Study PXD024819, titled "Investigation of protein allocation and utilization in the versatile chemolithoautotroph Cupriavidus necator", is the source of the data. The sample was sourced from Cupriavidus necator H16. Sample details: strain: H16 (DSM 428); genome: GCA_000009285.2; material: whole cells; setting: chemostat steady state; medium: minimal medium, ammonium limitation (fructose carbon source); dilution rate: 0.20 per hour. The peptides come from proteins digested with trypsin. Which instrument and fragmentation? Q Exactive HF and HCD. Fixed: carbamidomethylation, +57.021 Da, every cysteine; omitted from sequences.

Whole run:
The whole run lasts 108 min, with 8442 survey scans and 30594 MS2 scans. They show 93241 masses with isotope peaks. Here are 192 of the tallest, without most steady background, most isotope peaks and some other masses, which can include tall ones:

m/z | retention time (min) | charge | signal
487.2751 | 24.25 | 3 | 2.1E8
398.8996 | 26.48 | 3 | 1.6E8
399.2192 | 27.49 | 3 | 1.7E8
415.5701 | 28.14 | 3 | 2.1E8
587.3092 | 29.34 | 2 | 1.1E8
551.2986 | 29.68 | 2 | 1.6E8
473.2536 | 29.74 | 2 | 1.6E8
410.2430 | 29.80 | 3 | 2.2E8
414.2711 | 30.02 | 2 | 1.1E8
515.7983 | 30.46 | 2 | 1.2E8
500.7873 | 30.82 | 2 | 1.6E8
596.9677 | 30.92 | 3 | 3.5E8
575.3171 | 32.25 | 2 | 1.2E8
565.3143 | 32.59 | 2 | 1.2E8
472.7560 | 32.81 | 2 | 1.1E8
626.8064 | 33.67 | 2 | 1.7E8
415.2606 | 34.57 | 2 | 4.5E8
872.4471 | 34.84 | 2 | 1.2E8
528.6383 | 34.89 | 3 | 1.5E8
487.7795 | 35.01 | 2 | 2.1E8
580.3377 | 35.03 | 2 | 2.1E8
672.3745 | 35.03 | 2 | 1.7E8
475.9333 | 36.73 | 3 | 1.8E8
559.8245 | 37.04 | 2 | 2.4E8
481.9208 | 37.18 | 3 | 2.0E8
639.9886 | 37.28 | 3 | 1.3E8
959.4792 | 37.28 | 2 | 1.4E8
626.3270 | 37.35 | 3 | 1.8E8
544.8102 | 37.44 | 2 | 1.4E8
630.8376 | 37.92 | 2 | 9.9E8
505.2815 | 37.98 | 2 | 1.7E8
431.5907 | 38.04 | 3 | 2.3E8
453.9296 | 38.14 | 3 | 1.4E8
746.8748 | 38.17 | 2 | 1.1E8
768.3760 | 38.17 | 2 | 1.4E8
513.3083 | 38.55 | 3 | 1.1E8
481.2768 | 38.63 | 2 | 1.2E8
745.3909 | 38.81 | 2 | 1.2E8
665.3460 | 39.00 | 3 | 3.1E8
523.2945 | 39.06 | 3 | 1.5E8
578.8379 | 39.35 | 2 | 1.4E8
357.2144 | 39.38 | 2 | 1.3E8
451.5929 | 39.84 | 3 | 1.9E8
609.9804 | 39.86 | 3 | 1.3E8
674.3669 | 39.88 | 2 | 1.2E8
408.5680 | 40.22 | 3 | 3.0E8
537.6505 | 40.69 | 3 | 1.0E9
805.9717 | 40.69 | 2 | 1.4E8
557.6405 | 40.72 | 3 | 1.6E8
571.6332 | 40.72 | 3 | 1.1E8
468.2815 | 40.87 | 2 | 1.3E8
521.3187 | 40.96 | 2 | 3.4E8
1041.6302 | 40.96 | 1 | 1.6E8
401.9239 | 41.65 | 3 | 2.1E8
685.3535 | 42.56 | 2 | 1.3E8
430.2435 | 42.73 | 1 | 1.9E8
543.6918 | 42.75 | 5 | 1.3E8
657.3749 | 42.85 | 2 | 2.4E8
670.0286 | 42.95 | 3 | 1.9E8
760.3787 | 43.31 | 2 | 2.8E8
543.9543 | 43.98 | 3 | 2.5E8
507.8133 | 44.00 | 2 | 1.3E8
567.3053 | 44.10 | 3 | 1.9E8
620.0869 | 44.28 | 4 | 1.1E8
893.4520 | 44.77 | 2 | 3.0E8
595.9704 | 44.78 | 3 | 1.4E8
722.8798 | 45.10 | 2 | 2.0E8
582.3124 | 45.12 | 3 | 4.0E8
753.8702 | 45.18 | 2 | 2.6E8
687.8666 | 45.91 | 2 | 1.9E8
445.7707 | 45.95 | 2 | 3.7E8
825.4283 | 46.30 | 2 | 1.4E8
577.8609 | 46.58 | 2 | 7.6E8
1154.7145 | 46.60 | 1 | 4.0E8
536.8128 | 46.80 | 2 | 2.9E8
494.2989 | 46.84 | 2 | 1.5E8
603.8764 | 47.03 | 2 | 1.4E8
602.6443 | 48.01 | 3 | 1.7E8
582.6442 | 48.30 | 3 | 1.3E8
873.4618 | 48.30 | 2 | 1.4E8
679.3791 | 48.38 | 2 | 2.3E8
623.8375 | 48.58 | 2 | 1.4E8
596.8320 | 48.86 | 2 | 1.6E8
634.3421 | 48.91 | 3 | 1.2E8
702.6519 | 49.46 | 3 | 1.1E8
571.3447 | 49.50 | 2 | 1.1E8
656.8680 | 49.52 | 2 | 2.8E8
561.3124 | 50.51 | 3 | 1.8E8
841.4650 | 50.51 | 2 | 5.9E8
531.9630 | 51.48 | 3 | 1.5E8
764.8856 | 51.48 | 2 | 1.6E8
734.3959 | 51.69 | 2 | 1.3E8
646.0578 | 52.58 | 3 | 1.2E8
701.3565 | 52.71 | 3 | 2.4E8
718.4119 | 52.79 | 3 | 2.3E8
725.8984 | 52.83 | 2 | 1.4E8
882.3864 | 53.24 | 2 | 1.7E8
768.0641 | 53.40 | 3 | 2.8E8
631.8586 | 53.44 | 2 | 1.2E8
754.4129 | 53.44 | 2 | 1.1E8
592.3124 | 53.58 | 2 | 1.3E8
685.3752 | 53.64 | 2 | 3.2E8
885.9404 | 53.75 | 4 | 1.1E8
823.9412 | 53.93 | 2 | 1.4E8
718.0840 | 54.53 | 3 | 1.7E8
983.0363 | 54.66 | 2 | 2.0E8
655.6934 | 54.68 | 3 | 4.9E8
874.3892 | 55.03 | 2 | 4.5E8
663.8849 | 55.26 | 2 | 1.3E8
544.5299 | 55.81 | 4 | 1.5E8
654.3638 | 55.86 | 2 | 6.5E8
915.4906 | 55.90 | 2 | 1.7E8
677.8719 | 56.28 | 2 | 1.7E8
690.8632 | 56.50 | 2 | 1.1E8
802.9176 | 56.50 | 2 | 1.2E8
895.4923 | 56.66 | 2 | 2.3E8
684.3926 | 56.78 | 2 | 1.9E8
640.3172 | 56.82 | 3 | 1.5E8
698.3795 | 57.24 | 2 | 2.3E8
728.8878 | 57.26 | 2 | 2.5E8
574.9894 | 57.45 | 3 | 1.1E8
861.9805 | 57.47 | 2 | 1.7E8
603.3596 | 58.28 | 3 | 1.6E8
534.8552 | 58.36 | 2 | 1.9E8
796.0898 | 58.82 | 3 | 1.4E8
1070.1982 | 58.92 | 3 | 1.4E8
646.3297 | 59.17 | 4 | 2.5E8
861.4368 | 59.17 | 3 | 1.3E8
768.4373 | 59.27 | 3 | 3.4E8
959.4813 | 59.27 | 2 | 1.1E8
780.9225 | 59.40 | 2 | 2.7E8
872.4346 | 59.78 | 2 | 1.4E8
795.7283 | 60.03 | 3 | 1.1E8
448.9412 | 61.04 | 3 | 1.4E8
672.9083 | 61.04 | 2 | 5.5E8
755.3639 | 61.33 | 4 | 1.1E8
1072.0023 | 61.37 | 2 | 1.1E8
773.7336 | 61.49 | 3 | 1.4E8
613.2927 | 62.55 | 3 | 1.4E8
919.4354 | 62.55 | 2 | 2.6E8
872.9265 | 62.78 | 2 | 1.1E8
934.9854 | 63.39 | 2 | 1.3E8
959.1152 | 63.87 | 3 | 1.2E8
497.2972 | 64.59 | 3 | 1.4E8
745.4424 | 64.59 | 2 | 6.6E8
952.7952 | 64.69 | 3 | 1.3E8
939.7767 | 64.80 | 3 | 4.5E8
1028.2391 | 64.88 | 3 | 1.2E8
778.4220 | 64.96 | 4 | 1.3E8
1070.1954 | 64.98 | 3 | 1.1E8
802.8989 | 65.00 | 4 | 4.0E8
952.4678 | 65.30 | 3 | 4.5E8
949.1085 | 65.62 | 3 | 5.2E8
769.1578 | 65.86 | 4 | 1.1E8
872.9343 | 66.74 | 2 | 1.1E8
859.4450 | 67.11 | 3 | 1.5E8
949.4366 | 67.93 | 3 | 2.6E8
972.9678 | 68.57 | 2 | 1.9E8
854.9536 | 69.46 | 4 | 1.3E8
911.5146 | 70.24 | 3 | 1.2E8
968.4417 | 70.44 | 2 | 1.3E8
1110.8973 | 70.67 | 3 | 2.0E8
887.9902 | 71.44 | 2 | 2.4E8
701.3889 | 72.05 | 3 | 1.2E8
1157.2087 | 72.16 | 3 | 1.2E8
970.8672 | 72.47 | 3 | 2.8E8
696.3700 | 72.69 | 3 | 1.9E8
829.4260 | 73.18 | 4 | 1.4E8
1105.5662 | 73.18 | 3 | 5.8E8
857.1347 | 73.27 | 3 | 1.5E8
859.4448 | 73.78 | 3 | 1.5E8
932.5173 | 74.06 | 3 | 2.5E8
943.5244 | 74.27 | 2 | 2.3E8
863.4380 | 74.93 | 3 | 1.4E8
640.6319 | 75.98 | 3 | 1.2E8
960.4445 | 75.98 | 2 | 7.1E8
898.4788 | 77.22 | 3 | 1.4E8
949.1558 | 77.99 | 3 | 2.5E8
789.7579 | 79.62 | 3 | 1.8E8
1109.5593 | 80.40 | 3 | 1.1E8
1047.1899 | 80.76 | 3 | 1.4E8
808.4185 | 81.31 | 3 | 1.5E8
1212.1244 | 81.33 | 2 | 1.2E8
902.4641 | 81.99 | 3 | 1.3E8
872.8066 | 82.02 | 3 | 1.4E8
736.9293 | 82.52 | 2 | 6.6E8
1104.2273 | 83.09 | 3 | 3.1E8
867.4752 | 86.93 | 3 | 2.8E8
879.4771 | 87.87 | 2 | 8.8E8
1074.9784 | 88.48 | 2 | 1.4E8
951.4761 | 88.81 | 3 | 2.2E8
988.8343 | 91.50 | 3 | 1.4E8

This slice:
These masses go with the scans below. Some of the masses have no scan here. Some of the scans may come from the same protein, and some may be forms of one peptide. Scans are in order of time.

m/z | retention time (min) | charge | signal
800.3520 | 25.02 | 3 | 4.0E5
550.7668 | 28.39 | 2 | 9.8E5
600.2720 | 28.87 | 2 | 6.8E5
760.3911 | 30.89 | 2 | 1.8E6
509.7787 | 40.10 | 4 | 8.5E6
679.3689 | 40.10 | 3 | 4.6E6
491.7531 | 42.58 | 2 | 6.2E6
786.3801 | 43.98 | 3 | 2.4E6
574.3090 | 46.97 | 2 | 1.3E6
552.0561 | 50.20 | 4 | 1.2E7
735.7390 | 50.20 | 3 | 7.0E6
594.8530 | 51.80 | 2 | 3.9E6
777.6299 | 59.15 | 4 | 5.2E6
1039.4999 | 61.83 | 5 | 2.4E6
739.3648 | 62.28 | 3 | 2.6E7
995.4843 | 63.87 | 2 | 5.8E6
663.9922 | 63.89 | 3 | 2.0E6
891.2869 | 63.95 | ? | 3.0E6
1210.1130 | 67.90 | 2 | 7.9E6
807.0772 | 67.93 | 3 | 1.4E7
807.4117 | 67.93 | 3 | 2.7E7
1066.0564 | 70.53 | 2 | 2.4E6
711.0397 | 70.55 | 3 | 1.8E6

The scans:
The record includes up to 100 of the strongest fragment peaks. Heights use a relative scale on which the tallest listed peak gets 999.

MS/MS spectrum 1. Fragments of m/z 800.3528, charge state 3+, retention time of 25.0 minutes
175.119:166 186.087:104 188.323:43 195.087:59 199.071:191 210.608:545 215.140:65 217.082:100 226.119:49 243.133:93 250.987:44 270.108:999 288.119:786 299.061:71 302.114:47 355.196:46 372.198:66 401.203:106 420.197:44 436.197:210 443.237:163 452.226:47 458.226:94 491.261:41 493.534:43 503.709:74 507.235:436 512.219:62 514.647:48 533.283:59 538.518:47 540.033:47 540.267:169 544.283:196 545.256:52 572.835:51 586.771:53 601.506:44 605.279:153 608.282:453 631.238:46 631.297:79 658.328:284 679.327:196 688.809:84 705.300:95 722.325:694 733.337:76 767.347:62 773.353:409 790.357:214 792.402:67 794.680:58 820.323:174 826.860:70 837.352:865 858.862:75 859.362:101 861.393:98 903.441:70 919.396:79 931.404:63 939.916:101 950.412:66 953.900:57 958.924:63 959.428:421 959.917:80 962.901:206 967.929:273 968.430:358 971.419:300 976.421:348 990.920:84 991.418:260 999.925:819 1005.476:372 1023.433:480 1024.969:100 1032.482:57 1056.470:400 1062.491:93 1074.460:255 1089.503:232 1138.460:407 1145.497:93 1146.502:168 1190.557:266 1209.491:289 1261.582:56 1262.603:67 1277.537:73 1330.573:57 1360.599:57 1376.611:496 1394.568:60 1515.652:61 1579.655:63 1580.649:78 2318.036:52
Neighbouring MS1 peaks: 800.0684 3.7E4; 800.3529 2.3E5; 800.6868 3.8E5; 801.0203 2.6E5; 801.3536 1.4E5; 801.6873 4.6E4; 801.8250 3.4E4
Putative peptide: ASELGPQHGQGQADWDNTANM(+15.99)R 0.99
Protein: oligopeptidase A (dcp, Q0KBW6)
Peak labels:
y1	175.119
int. GQ	186.087
int. HG	195.087
int. SE-H2O	199.071
int. EL-CO	215.140
int. SE	217.082
int. PQ	226.119
int. EL	243.133
b3-H2O	270.108
b3	288.119
int. DW	302.114
y3-CH4SO	372.198
b4	401.203
int. GPQH	420.197
y3	436.197
y4-CH4SO	443.237
b5	458.226
y8-NH3++	503.709
y4	507.235
y8++	512.219
y5-CH4SO	544.283
b12-H2O++	586.771
int. PQHGQG	605.279
y5	608.282
b13++	631.297
y6-CH4SO	658.328
b14++	688.809
y6-NH3	705.300
y6	722.325
y7-CH4SO	773.353
p-NH3+++	794.680
y7-NH3	820.323
y15-CH4SO++	826.860
y7	837.352
y15++	858.862
y15++ 13C	859.362
y8-CH4SO	959.428
y17-NH3++	962.901
y18-CH4SO++	967.929
y18-CH4SO++ 13C	968.430
y17++	971.419
y18-H2O++	990.920
y18-NH3++	991.418
y18++	999.925
b10	1005.476
y8	1023.433
y19++	1056.470
b11	1062.491
y9-CH4SO	1074.460
y9	1138.460
y10-CH4SO	1145.497
b12	1190.557
y10	1209.491
b13	1261.582
y12-CH4SO	1330.573
b14	1376.611
y12	1394.568
y14-CH4SO	1515.652
y14	1579.655
y14 13C	1580.649

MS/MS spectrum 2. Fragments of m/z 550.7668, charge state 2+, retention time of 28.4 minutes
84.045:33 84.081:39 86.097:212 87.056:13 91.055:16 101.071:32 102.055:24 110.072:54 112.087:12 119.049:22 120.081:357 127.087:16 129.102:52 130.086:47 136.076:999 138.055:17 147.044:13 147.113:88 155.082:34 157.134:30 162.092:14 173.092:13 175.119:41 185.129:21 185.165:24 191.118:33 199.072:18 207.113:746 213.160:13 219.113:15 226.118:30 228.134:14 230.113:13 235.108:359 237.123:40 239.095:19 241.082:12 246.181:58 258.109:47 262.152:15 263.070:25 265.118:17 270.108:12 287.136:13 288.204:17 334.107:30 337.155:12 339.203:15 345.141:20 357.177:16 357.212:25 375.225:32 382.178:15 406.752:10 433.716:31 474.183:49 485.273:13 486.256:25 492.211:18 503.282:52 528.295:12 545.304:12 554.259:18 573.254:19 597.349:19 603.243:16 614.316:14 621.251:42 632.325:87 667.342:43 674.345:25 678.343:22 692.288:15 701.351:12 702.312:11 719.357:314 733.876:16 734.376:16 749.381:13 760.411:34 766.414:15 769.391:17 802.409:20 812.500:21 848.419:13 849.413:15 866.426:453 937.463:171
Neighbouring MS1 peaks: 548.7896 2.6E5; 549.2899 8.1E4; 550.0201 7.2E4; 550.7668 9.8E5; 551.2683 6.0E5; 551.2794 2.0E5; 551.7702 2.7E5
Putative peptide: YAFSEQEVK 0.99
Protein: oligopeptidase A (dcp, Q0KBW6)
Peak labels:
E-H2O immonium	84.045
K-NH3 immonium	84.081
Q immonium	101.071
E immonium	102.055
F immonium	120.081
y1-H2O	129.102
y1-NH3	130.086
Y immonium	136.076
y1	147.113
int. AF-CO	191.118
a2	207.113
int. AF	219.113
int. EQ-CO	230.113
b2	235.108
y2	246.181
int. EQ	258.109
int. SEQ	345.141
int. QEV	357.177
y3-H2O	357.212
y3	375.225
b3	382.178
y7++	433.716
int. SEQE	474.183
y4-H2O	485.273
y4-NH3	486.256
int. FSEQ	492.211
y4	503.282
y5-H2O	614.316
y5	632.325
y6-H2O	701.351
y6	719.357
y7-H2O	848.419
y7	866.426
y8	937.463
Likely also present: RM(+15.99)LFNATQQEELR (3+), giving y1 175.119, y2 288.204, y5 674.345, b5 678.343, b6 749.381, y6 802.409

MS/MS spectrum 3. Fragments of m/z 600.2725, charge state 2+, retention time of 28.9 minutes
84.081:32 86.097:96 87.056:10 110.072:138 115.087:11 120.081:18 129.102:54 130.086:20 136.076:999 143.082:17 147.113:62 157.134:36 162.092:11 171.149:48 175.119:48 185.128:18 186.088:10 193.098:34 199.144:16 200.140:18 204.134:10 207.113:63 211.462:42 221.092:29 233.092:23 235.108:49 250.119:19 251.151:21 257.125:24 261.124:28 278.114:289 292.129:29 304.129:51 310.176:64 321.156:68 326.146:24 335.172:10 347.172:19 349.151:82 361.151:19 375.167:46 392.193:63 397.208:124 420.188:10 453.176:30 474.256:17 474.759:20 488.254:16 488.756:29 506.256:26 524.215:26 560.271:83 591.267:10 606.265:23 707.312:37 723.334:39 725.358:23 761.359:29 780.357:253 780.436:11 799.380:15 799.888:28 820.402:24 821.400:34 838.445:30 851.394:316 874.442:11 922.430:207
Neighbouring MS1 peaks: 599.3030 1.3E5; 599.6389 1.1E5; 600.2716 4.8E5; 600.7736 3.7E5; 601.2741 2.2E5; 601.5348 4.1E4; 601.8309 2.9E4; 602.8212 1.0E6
Putative peptide: GGYAAGYYSYK 0.99
Protein: oligopeptidase A (dcp, Q0KBW6)
Peak labels:
K-NH3 immonium	84.081
a2	87.056
int. AA-CO	115.087
y1-H2O	129.102
y1-NH3	130.086
Y immonium	136.076
int. AA	143.082
y1	147.113
int. GY-CO	193.098
int. YA-CO	207.113
int. GY	221.092
int. YA	235.108
a3	250.119
b3	278.114
int. GYA	292.129
y2	310.176
a4	321.156
b4	349.151
a5	392.193
y3	397.208
b5	420.188
y4	560.271
p-H2O++	591.267
y5	723.334
y6	780.357
y7	851.394
y8	922.430

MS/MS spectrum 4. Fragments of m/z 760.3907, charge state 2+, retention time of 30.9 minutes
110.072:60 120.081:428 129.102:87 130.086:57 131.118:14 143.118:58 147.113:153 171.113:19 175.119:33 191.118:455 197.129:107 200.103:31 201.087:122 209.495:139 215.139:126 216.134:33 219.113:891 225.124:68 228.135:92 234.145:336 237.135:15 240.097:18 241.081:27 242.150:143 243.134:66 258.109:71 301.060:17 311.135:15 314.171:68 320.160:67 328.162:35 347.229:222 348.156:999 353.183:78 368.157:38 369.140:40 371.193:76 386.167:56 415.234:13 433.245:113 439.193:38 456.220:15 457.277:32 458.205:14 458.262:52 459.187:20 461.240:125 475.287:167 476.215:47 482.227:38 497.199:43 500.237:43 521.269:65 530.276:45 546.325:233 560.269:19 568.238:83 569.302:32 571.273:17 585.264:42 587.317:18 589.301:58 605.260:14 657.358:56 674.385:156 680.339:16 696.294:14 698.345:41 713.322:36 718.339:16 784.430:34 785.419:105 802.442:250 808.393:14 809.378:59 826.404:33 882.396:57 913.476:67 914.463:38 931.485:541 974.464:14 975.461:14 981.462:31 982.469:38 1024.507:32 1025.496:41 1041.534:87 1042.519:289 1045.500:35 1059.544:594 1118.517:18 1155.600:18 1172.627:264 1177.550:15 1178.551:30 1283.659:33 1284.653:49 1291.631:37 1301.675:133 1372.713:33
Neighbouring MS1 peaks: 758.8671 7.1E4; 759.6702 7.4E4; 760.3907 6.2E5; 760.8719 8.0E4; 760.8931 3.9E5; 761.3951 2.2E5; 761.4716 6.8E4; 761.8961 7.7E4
Putative peptide: FAEIQEQQAQLSK 0.99
Protein: oligopeptidase A (dcp, Q0KBW6)
Peak labels:
F immonium	120.081
y1-H2O	129.102
y1-NH3	130.086
y1	147.113
a2	191.118
int. QA	200.103
int. AE	201.087
int. EI-CO	215.139
y2-H2O	216.134
b2	219.113
int. EI-H2O	225.124
y2	234.145
int. QE-H2O	240.097
int. IQ	242.150
int. EI	243.134
int. QE	258.109
int. AEI	314.171
a3	320.160
int. QQA	328.162
y3	347.229
b3	348.156
int. EIQ-H2O	353.183
int. QEQ-H2O	368.157
int. EIQ	371.193
int. QEQ	386.167
a4	433.245
int. QQAQ	456.220
y4-H2O	457.277
y4-NH3	458.262
b4	461.240
y4	475.287
int. EIQE	500.237
y9-H2O++	521.269
y9++	530.276
y5	546.325
b5	589.301
y6-NH3	657.358
y6	674.385
b6	718.339
y7-H2O	784.430
y7-NH3	785.419
y7	802.442
y8-H2O	913.476
y8-NH3	914.463
y8	931.485
b8	974.464
b8 13C	975.461
y9-H2O	1041.534
y9-NH3	1042.519
b9	1045.500
y9	1059.544
y10-NH3	1155.600
y10	1172.627
y11-H2O	1283.659
y11-NH3	1284.653
y11	1301.675
y12	1372.713

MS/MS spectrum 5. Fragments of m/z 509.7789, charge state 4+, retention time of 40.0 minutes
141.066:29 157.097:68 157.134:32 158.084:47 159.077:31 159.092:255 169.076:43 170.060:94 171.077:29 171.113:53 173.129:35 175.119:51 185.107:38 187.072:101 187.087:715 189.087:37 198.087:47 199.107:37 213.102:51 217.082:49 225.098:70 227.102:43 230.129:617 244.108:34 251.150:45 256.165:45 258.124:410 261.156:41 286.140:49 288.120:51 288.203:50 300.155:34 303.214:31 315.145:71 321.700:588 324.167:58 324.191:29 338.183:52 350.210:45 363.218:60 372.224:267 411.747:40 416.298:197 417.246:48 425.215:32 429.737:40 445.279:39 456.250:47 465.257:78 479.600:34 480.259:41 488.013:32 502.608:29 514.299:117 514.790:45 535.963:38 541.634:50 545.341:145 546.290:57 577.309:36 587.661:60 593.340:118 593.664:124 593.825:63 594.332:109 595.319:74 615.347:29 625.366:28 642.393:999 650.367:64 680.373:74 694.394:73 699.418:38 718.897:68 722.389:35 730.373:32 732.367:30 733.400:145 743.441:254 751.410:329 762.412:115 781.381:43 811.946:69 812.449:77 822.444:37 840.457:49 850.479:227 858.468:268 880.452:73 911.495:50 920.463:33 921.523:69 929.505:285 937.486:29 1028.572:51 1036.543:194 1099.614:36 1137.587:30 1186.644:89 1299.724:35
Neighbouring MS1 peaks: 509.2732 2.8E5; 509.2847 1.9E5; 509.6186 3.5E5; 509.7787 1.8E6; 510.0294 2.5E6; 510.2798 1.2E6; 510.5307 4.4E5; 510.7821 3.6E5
Putative peptide: AWGVVSHLSAVADTPELRK 0.99
Protein: oligopeptidase A (dcp, Q0KBW6)
Peak labels:
int. SA-H2O	141.066
int. GV	157.097
int. SA	159.077
W immonium	159.092
int. AV	171.113
int. AD	187.072
int. DT-CO	189.087
int. TP	199.107
int. DT	217.082
int. SH	225.098
int. PE	227.102
a2	230.129
int. WG	244.108
int. HL	251.150
int. GVV	256.165
b2	258.124
int. VAD	286.140
int. ADT	288.120
y2	303.214
b3	315.145
y5++	321.700
int. VSH	324.167
int. SHL	338.183
y6-H2O++	363.218
y6++	372.224
y3	416.298
int. SHLS	425.215
y7++	429.737
y8-H2O++	456.250
y8++	465.257
y13+++	479.600
y9++	514.790
y15+++	541.634
y4	545.341
y17+++	593.664
y11++	593.825
y5-NH3	625.366
y5	642.393
y12++	650.367
y13++	718.897
y6	743.441
y14++	762.412
y15++	811.946
y15++ 13C	812.449
y7-H2O	840.457
y7	858.468
y8-H2O	911.495
y8	929.505
b9	937.486
y9	1028.572
y10	1099.614
y11	1186.644
y12	1299.724

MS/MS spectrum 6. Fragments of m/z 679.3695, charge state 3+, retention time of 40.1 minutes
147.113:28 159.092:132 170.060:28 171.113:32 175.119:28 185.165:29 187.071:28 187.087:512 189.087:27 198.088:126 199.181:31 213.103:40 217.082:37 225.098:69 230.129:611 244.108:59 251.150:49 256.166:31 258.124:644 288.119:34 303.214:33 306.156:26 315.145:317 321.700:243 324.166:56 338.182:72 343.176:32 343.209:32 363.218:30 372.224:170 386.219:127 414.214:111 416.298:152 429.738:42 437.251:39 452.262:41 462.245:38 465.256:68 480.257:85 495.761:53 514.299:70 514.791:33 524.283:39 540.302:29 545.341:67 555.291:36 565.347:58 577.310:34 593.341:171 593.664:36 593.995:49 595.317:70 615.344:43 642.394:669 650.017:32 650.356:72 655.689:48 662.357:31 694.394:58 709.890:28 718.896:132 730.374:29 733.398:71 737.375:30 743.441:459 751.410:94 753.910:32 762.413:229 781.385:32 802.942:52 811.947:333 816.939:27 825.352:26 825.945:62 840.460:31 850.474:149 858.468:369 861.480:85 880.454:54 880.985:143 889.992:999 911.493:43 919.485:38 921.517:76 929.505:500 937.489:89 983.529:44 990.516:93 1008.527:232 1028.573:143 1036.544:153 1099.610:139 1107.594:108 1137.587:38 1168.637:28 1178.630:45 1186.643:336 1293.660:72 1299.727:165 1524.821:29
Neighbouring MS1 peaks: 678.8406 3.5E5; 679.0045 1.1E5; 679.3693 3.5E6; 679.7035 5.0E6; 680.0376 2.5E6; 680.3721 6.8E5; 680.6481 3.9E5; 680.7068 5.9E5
The same neutral mass as scan 5, at another charge and at about the same time. The peaks in common include that scan's y9++, y10, y11, y12, y13++, y14++, y15++ and y17+++.
Putative peptide: AWGVVSHLSAVADTPELRK 0.99
Protein: oligopeptidase A (dcp, Q0KBW6)
Peak labels:
y1	147.113
W immonium	159.092
int. AV	171.113
int. AD	187.071
int. DT-CO	189.087
int. DT	217.082
int. SH	225.098
a2	230.129
int. WG	244.108
int. HL	251.150
int. GVV	256.166
b2	258.124
int. ADT	288.119
y2	303.214
int. VSH-H2O	306.156
b3	315.145
y5++	321.700
int. VSH	324.166
int. SHL	338.182
int. WGV	343.176
y6-H2O++	363.218
y6++	372.224
a4	386.219
b4	414.214
y3	416.298
y7++	429.738
int. VSHL	437.251
y8++	465.256
b10-H2O++	495.761
y9++	514.791
y4	545.341
y17+++	593.664
y17+++ 13C	593.995
y5	642.394
y18+++	655.689
y13-H2O++	709.890
y13++	718.896
b7	737.375
y6	743.441
y14++	762.413
y15-H2O++	802.942
y15++	811.947
y7-H2O	840.460
y7	858.468
y16++	861.480
y17-H2O++	880.985
y17++	889.992
y8-H2O	911.493
b9-H2O	919.485
y8	929.505
b9	937.489
b10-H2O	990.516
b10	1008.527
y9	1028.573
y10	1099.610
b11	1107.594
y11-H2O	1168.637
b12	1178.630
y11	1186.643
b13	1293.660
y12	1299.727

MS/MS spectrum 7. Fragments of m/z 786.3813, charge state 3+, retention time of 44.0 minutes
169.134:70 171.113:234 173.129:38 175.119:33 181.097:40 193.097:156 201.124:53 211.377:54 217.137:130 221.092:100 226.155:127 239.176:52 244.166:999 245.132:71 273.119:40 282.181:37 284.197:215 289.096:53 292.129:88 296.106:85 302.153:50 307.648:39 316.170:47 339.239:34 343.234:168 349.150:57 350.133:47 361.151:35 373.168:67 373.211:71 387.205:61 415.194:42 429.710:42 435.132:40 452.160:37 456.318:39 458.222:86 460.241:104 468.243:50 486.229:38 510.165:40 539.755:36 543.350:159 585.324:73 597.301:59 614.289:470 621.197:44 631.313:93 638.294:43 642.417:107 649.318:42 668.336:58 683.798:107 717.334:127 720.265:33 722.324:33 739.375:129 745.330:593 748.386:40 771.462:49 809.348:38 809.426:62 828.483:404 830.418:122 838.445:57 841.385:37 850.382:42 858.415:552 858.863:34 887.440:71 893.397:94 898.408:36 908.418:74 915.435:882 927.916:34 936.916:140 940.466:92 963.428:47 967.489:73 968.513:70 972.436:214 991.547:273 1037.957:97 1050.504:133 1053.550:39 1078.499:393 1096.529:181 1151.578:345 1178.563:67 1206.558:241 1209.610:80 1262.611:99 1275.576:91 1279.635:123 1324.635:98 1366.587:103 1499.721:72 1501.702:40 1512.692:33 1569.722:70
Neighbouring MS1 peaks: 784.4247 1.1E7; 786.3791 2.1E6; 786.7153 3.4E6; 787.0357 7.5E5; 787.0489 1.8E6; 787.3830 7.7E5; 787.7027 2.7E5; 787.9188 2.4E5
Putative peptide: REEAQMLGYQCYGEVSLVPK 0.99
Protein: oligopeptidase A (dcp, Q0KBW6)
Peak labels:
int. SL-CO	173.129
int. GY-CO	193.097
int. SL	201.124
int. ML-CO	217.137
int. GY	221.092
y2-H2O	226.155
y2	244.166
int. ML	245.132
int. QC	289.096
int. YQ	292.129
int. MLG	302.153
b5++	307.648
y3	343.234
int. GYQ	349.150
int. YGE	350.133
b6++	373.168
b3	415.194
b7++	429.710
int. YQC	452.160
y4	456.318
b8++	458.222
b4	486.229
int. CYGE	510.165
b9++	539.755
y5	543.350
b5	614.289
y11-H2O++	631.313
y6	642.417
b11++	683.798
a6	717.334
b6	745.330
y7	771.462
y8	828.483
a7	830.418
b7-NH3	841.385
b7	858.415
a8	887.440
b8-NH3	898.408
b8	915.435
y9	991.547
a9	1050.504
b9	1078.499
y10	1151.578
a10	1178.563
b10	1206.558
y11-NH3	1262.611
y11	1279.635
b11	1366.587
y13	1499.721
Likely also present: VALMASSEGGMDIEEVAAHSPEK (3+), giving b2 171.113, b3 284.197, y3 373.211, y4 460.241, y5 597.301, y6 668.336, y7 739.375, y8 838.445, y9 967.489, y10 1096.529, y11 1209.610, y12 1324.635, y14 1512.692, y15 1569.722

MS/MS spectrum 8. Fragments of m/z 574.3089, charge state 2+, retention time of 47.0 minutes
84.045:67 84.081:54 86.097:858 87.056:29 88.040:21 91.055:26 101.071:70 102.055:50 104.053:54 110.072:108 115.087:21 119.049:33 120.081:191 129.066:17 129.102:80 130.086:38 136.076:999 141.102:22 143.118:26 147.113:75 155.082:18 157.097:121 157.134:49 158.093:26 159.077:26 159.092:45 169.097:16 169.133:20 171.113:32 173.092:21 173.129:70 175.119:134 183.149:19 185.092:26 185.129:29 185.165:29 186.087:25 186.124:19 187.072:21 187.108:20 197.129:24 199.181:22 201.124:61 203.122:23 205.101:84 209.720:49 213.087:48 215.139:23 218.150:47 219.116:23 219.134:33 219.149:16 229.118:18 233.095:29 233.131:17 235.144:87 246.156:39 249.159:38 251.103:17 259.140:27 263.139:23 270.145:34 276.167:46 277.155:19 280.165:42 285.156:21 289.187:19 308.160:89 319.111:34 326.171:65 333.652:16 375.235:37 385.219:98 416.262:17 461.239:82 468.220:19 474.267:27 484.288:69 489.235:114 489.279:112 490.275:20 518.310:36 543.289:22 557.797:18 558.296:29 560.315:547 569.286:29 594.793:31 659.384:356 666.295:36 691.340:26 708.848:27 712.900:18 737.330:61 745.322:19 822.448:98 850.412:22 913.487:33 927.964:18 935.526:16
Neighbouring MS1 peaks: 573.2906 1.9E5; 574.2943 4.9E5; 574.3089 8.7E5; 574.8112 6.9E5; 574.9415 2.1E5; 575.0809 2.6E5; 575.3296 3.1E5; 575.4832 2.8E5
Putative peptide: (-17.03)-QTLYVANVTR 0.99
Protein: oligopeptidase A (dcp, Q0KBW6)
Peak labels:
a1	84.045
L/I immonium	86.097
N immonium	87.056
Q immonium	101.071
Y immonium	136.076
int. VA-CO	143.118
y1-NH3	158.093
int. VA	171.113
int. VT-CO	173.129
y1	175.119
a2	185.092
int. AN	186.087
int. TL-H2O	197.129
int. VT	201.124
b2	213.087
int. TL	215.139
int. YV-CO	235.144
int. LY-CO	249.159
y2-NH3	259.140
int. YV	263.139
y2	276.167
int. LY	277.155
int. VAN	285.156
b3-H2O	308.160
b3	326.171
y3	375.235
a4	461.239
b4	489.235
y4	489.279
y5-NH3	543.289
y5	560.315
y6	659.384
y7	822.448
y8	935.526

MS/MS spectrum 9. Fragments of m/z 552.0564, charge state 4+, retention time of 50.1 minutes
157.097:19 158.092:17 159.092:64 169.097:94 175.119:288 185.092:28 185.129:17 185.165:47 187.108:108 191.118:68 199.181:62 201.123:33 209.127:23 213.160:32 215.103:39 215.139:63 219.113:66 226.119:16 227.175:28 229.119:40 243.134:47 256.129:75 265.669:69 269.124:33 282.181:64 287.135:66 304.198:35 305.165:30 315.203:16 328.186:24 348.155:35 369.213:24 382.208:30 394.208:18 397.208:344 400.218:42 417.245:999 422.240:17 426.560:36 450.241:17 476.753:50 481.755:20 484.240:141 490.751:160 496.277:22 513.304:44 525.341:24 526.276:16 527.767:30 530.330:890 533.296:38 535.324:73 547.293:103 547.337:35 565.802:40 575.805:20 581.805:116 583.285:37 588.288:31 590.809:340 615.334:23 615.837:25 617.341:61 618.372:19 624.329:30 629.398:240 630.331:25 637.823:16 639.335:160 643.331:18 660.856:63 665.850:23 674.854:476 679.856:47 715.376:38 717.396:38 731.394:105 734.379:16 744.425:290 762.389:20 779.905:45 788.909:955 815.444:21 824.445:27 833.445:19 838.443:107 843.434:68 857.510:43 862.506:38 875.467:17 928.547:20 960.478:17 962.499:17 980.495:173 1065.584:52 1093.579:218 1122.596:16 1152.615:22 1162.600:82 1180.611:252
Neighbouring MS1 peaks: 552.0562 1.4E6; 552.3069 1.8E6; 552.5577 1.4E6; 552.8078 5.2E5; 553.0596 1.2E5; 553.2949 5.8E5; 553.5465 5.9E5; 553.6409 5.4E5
Putative peptide: FAEIRPEHISPALDVLLER 0.99
Protein: oligopeptidase A (dcp, Q0KBW6)
Peak labels:
int. SP-CO	157.097
y1-NH3	158.092
int. PA	169.097
y1	175.119
int. SP	185.092
int. AL	185.129
int. VL-CO	185.165
int. DV-CO	187.108
a2	191.118
int. LL-CO	199.181
int. IS	201.123
y3++	209.127
int. VL	213.160
int. DV	215.103
int. EI-CO	215.139
b2	219.113
int. LL	227.175
int. LD	229.119
int. EI	243.134
int. SPA	256.129
y4++	265.669
int. PAL	282.181
y2-NH3	287.135
y5++	315.203
int. LDV	328.186
b3	348.155
int. ISPA	369.213
b10+++	394.208
int. PALD	397.208
y3-NH3	400.218
y3	417.245
b11+++	426.560
b12+++	450.241
b8++	490.751
int. PALDV	496.277
y9++	513.304
b14+++	526.276
y4	530.330
b9++	547.293
b10-H2O++	581.805
b10++	590.809
b5	617.341
y5	629.398
b11-H2O++	630.331
b11++	639.335
b12-H2O++	665.850
b12++	674.854
b13++	731.394
y6	744.425
b14-H2O++	779.905
b14++	788.909
a7	815.444
b15++	838.443
b7	843.434
y7	857.510
y8	928.547
b8	980.495
a9	1065.584
b9	1093.579
a10	1152.615
b10-H2O	1162.600
b10	1180.611

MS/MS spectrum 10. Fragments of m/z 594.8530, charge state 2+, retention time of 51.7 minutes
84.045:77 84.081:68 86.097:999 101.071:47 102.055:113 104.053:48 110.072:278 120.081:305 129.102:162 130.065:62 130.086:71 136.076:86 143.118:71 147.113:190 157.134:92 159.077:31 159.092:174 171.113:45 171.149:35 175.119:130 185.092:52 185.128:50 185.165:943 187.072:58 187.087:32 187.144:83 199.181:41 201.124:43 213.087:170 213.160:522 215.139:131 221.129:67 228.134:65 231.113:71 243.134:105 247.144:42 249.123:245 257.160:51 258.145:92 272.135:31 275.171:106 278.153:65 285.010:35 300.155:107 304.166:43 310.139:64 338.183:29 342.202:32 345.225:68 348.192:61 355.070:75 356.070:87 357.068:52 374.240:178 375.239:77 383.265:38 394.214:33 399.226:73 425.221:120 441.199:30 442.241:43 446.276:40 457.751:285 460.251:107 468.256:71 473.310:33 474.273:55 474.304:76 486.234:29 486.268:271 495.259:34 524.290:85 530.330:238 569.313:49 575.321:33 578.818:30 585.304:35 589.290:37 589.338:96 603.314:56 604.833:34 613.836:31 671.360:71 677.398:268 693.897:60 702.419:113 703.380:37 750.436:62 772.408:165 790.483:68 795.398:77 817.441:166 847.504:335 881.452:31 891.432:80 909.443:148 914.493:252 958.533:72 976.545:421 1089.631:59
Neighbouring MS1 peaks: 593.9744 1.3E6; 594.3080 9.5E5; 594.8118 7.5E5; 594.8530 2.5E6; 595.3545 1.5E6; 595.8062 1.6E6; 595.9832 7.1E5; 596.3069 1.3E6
Putative peptide: VLEGLFGVVQK 0.99
Protein: oligopeptidase A (dcp, Q0KBW6)
Peak labels:
E-H2O immonium	84.045
K-NH3 immonium	84.081
L/I immonium	86.097
Q immonium	101.071
E immonium	102.055
F immonium	120.081
y1-H2O	129.102
y1-NH3	130.086
int. GL-CO	143.118
y1	147.113
int. EG-CO	159.077
int. GL	171.113
a2	185.165
int. EG	187.072
b2	213.160
int. LE-CO	215.139
int. VQ	228.134
int. LE	243.134
y2-H2O	257.160
y2-NH3	258.145
y2	275.171
int. LEG	300.155
int. FGV	304.166
b3	342.202
y3	374.240
b4	399.226
y4	473.310
y5	530.330
y6	677.398
y7	790.483
y8	847.504
y9-H2O	958.533
y9	976.545
y10	1089.631

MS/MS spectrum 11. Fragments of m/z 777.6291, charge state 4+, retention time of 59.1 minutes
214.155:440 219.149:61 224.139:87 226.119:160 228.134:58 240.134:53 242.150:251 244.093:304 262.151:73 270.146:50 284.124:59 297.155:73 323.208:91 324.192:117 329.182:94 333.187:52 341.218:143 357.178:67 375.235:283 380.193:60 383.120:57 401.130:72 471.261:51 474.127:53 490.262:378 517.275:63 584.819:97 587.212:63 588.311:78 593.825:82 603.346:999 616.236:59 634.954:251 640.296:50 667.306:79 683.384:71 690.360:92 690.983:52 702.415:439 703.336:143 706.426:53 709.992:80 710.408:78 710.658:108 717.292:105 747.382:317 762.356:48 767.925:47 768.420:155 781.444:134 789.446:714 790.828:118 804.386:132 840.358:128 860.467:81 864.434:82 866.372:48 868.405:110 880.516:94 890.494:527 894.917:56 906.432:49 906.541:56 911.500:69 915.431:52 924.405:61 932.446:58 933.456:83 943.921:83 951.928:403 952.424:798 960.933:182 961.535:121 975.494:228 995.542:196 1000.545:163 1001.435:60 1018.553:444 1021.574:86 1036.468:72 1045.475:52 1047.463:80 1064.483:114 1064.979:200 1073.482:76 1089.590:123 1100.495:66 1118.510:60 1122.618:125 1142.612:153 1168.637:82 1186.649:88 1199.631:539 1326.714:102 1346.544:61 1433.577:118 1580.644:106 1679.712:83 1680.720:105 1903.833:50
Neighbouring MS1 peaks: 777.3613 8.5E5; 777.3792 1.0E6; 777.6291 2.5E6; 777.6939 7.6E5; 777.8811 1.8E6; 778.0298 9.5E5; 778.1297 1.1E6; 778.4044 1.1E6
Putative peptide: QIVFSSFDMHLHTDFDPAGATSVLDLSR picked at isotope +1 0.90
Protein: oligopeptidase A (dcp, Q0KBW6)
Peak labels:
a2	214.155
b2-H2O	224.139
int. PAG	226.119
b2	242.150
y2	262.151
int. DPA	284.124
int. PAGA	297.155
b3-H2O	323.208
b3-NH3	324.192
b3	341.218
y3	375.235
b4-NH3	471.261
y4	490.262
y12-H2O++	584.819
y12++	593.825
y5	603.346
y6	702.415
y7	789.446
y8	890.494
b8-H2O	906.432
b16-H2O++	951.928
b16-NH3++	952.424
b16++	960.933
y9	961.535
y10-H2O	1000.545
y10	1018.553
b18-NH3++	1036.468
b19-H2O++	1064.483
b19-NH3++	1064.979
b19++	1073.482
y11	1089.590
b20-NH3++	1100.495
y12-H2O	1168.637
y12	1186.649
b16-NH3	1903.833

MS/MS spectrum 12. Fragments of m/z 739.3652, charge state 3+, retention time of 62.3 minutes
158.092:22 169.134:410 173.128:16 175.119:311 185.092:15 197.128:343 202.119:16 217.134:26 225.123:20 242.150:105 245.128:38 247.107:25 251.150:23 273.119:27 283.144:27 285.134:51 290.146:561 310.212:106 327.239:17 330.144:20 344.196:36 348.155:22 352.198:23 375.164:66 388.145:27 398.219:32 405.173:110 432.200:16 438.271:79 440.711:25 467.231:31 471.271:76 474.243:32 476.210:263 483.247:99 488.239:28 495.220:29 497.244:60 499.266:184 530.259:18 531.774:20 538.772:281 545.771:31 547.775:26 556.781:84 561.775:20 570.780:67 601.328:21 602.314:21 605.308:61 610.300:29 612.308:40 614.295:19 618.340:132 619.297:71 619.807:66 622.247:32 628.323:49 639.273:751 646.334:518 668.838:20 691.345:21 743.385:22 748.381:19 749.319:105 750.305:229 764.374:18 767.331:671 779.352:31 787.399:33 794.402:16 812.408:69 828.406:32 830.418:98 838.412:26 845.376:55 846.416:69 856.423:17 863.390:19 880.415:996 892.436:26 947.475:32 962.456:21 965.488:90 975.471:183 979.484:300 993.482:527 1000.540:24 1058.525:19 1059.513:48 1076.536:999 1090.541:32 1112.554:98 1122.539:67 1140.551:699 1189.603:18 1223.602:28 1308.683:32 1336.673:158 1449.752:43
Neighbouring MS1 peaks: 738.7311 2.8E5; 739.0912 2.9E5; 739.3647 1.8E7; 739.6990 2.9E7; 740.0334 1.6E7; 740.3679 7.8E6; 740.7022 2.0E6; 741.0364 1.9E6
Putative peptide: FTLHFPSYFPVLQYADDR 0.99
Protein: oligopeptidase A (dcp, Q0KBW6)
Peak labels:
y1-NH3	158.092
int. PV-CO	169.134
y1	175.119
int. PS	185.092
int. PV	197.128
int. FP-CO	217.134
int. LQ	242.150
int. FP	245.128
int. LH	251.150
y2-NH3	273.119
int. HF	285.134
y2	290.146
int. PVL	310.212
int. PSY-H2O	330.144
b3-H2O	344.196
int. PSY	348.155
int. TLH	352.198
y6-H2O++	375.164
y3-NH3	388.145
int. LHF	398.219
y3	405.173
y7-NH3++	432.200
int. PVLQ	438.271
y7++	440.711
a4	471.271
y4	476.210
b8-H2O++	488.239
int. FPSY	495.220
b8++	497.244
b4	499.266
y9-NH3++	530.259
y9++	538.772
b9-H2O++	561.775
b9++	570.780
b10-H2O++	610.300
y10++	612.308
a5	618.340
y5-NH3	622.247
b5-H2O	628.323
y5	639.273
b5	646.334
b11++	668.838
int. PSYFPV	691.345
b6	743.385
y6-H2O	749.319
y6-NH3	750.305
y6	767.331
b7-H2O	812.408
b7	830.418
y7-NH3	863.390
y7	880.415
y8-NH3	962.456
a8	965.488
b8-H2O	975.471
y8	979.484
b8	993.482
y9-H2O	1058.525
y9-NH3	1059.513
y9	1076.536
a9	1112.554
b9-H2O	1122.539
b9	1140.551
y10	1223.602
a11	1308.683
b11	1336.673
b12	1449.752

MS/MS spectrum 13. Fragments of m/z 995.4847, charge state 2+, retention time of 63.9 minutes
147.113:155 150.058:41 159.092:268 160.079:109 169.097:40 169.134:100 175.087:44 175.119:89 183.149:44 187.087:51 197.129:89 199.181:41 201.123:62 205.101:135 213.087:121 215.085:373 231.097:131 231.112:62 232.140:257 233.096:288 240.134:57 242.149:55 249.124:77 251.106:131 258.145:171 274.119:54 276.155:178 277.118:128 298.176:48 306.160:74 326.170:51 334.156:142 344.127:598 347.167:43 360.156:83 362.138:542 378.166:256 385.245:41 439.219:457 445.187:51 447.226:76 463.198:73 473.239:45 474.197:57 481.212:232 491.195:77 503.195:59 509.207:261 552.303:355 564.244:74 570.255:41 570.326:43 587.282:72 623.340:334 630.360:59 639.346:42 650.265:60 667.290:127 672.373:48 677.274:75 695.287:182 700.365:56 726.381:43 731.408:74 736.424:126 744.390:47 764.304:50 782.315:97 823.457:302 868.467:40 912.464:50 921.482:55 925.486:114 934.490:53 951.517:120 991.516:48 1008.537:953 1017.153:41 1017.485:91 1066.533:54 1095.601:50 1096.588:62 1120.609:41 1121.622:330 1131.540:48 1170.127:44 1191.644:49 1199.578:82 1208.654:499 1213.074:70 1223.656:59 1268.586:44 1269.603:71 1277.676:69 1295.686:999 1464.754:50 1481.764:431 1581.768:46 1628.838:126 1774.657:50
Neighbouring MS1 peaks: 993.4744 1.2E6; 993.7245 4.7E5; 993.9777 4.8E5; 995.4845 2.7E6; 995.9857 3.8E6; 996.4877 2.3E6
Putative peptide: MTEFWSSLGQSLALYEK 0.99
Protein: oligopeptidase A (dcp, Q0KBW6)
Peak labels:
y1	147.113
W immonium	159.092
int. SL	201.123
a2	205.101
int. TE-H2O	213.087
b2-H2O	215.085
int. TE	231.097
b2	233.096
int. EF-CO	249.124
y2-H2O	258.145
int. WS	274.119
y2	276.155
int. EF	277.118
int. FW-CO	306.160
int. FW	334.156
b3-H2O	344.127
int. TEF-H2O	360.156
b3	362.138
int. TEF	378.166
int. SLAL	385.245
y3	439.219
int. EFW-H2O	445.187
int. EFW	463.198
a4	481.212
b4-H2O	491.195
b4	509.207
y4	552.303
int. TEFW	564.244
y5	623.340
y12-H2O++	639.346
a5	667.290
b5-H2O	677.274
b5	695.287
y6	736.424
b6-H2O	764.304
b6	782.315
y7	823.457
y8-NH3	934.490
y8	951.517
y9-NH3	991.516
y9	1008.537
y10	1121.622
y11	1208.654
y12-H2O	1277.676
y12	1295.686
y13	1481.764
y14	1628.838

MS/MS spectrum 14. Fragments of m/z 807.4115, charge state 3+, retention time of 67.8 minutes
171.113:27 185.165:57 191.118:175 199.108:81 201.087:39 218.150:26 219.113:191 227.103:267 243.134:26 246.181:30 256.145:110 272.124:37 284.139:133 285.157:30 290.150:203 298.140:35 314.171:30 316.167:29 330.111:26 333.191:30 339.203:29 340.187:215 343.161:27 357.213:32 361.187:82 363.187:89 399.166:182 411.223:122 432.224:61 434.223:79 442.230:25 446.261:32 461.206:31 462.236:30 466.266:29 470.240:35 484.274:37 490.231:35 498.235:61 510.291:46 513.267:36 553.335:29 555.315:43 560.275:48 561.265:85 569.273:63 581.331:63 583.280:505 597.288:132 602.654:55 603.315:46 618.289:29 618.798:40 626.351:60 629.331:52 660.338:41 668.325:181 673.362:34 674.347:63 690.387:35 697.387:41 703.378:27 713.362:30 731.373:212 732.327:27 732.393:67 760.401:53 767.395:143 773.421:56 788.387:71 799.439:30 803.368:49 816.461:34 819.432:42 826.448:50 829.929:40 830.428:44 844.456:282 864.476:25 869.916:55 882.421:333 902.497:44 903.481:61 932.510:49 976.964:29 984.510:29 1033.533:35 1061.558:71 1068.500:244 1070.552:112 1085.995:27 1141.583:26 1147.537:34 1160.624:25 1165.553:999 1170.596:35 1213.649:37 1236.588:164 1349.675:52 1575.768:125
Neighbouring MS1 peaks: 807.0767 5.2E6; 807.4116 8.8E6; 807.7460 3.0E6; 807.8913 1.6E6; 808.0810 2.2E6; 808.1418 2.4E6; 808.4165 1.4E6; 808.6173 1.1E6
Putative peptide: AFAAAELGLPELAPWDVAYASEK picked at isotope +1 0.99
Protein: oligopeptidase A (dcp, Q0KBW6)
Peak labels:
int. LG	171.113
a2	191.118
int. PE-CO	199.108
int. AE	201.087
b2	219.113
int. PE	227.103
int. EL	243.134
int. PW-CO	256.145
int. AAE	272.124
int. PW	284.139
b3	290.150
int. AEL	314.171
a4	333.191
int. LPE	340.187
int. AAAE	343.161
b4	361.187
y3	363.187
int. PWD	399.166
int. PELA	411.223
b5	432.224
y4	434.223
int. PWDV	498.235
b6	561.265
int. PWDVA	569.273
y10++	583.280
y5	597.288
y11++	618.798
y6	668.325
b7	674.347
a8	703.378
b8-H2O	713.362
b8	731.373
y7	767.395
y14++	788.387
a9	816.461
b9-H2O	826.448
b9	844.456
y8	882.421
y9	1068.500
b11	1070.552
y10-H2O	1147.537
y10	1165.553
y11	1236.588
y12	1349.675
y14	1575.768

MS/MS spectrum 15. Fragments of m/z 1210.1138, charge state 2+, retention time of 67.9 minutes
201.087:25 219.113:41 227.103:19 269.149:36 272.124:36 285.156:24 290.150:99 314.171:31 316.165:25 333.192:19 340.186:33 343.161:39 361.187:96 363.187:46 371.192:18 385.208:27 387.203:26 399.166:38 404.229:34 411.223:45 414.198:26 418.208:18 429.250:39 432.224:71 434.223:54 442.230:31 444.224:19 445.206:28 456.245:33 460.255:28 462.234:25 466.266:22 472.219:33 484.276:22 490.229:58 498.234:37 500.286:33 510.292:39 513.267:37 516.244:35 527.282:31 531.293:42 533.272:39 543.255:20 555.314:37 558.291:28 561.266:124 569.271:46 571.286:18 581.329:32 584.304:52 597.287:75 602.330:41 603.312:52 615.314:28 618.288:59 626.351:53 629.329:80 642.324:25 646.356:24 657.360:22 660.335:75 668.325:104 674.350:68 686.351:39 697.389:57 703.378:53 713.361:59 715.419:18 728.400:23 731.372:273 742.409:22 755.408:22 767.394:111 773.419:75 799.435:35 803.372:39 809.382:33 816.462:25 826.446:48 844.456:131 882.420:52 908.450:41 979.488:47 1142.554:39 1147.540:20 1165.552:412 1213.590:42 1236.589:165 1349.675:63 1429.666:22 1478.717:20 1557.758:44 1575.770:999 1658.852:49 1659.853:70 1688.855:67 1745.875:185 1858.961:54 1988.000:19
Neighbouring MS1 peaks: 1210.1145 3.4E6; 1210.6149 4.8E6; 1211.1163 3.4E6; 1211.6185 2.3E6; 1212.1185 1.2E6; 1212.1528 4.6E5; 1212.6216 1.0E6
Putative peptide: AFAAAELGLPELAPWDVAYASEK 0.99
Protein: oligopeptidase A (dcp, Q0KBW6)
Peak labels:
int. AE	201.087
b2	219.113
int. PE	227.103
int. AAE	272.124
b3	290.150
int. AEL	314.171
a4	333.192
int. LPE	340.186
int. AAAE	343.161
b4	361.187
y3	363.187
int. AELG	371.192
int. AAEL	385.208
int. PWD	399.166
a5	404.229
int. PELA	411.223
b5	432.224
y4	434.223
int. WDVA	472.219
int. PWDV	498.234
a6	533.272
b6-H2O	543.255
b6	561.266
int. PWDVA	569.271
y5	597.287
a7	646.356
y6	668.325
b7	674.350
a8	703.378
b8-H2O	713.361
b8	731.372
y7	767.394
a9	816.462
b9-H2O	826.446
b9	844.456
y8	882.420
y10-H2O	1147.540
y10	1165.552
y11	1236.589
y12	1349.675
y13	1478.717
y14-H2O	1557.758
y14	1575.770
y15	1688.855
y16	1745.875
y17	1858.961
y18	1988.000

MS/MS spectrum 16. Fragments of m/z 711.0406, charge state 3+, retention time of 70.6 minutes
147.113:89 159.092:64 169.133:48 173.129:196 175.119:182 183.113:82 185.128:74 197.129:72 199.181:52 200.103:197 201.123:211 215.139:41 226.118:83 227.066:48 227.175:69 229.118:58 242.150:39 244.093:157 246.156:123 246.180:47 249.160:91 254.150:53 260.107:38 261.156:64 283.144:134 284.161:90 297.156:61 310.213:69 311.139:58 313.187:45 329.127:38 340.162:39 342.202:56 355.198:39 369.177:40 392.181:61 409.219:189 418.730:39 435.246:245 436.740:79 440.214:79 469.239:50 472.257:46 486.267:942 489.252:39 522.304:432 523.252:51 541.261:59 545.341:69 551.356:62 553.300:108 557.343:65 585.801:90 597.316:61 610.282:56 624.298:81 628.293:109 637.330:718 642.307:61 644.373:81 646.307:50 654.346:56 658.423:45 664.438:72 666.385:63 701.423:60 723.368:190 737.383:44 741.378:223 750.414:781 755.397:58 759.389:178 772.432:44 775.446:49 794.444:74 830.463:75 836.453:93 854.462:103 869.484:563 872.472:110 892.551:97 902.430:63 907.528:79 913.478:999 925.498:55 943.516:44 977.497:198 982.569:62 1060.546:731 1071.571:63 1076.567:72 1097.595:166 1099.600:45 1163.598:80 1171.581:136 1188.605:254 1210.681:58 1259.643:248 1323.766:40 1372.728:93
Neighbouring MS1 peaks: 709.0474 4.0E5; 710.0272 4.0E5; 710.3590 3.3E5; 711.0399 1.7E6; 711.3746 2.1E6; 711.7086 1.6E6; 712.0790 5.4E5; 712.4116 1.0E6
Putative peptide: VTTADGTLLAQFYIDLYAR 0.99
Protein: oligopeptidase A (dcp, Q0KBW6)
Peak labels:
a2	173.129
y1	175.119
b2-H2O	183.113
int. LA	185.128
int. TL-H2O	197.129
int. LL-CO	199.181
int. AQ	200.103
b2	201.123
int. TL	215.139
int. LL	227.175
int. ID	229.118
int. ADG	244.093
y2	246.156
int. FY-CO	283.144
b3-H2O	284.161
int. FY	311.139
int. LAQ	313.187
int. IDL	342.202
b4-H2O	355.198
int. YID	392.181
y3	409.219
y4	522.304
y9-H2O++	585.801
b7-H2O	628.293
y5	637.330
b7	646.307
b8-H2O	741.378
y6	750.414
b8	759.389
b9-H2O	854.462
b9	872.472
y7	913.478
b10-H2O	925.498
b10	943.516
y8	1060.546
b11	1071.571
y9-NH3	1171.581
y9	1188.605
y10	1259.643
y11	1372.728

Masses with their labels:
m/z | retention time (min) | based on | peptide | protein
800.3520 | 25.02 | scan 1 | ASELGPQHGQGQADWDNTANM(+15.99)R | dcp
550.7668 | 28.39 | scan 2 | YAFSEQEVK | dcp
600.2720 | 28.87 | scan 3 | GGYAAGYYSYK | dcp
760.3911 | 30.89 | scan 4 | FAEIQEQQAQLSK | dcp
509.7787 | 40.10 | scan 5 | AWGVVSHLSAVADTPELRK | dcp
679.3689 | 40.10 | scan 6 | AWGVVSHLSAVADTPELRK | dcp
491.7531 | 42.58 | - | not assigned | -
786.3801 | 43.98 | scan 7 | REEAQMLGYQCYGEVSLVPK | dcp
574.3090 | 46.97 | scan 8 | (-17.03)-QTLYVANVTR | dcp
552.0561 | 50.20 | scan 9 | FAEIRPEHISPALDVLLER | dcp
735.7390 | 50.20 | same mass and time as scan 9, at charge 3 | FAEIRPEHISPALDVLLER | dcp
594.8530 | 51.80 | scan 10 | VLEGLFGVVQK | dcp
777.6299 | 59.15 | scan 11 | QIVFSSFDMHLHTDFDPAGATSVLDLSR picked at isotope +1 | dcp
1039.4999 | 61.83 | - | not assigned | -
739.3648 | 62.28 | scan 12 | FTLHFPSYFPVLQYADDR | dcp
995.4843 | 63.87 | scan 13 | MTEFWSSLGQSLALYEK | dcp
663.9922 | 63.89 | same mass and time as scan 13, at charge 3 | MTEFWSSLGQSLALYEK | dcp
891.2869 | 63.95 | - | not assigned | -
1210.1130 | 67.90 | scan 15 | AFAAAELGLPELAPWDVAYASEK | dcp
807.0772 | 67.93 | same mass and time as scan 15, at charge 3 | AFAAAELGLPELAPWDVAYASEK | dcp
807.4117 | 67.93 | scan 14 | AFAAAELGLPELAPWDVAYASEK picked at isotope +1 | dcp
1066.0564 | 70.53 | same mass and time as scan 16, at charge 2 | VTTADGTLLAQFYIDLYAR | dcp
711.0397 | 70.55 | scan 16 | VTTADGTLLAQFYIDLYAR | dcp

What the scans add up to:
- Scans 1, 2, 3, 4, 5, 6, 7, 8, 9, 10, 11, 12, 13, 14, 15 and 16: 14 peptides of oligopeptidase A (dcp, Q0KBW6). These scans cover residues 20-38, 72-90, 99-115, 158-170, 218-235, 239-270, 277-296, 328-350, 356-364, 372-382, 405-423, 560-587 and 614-624 of its 694 residues.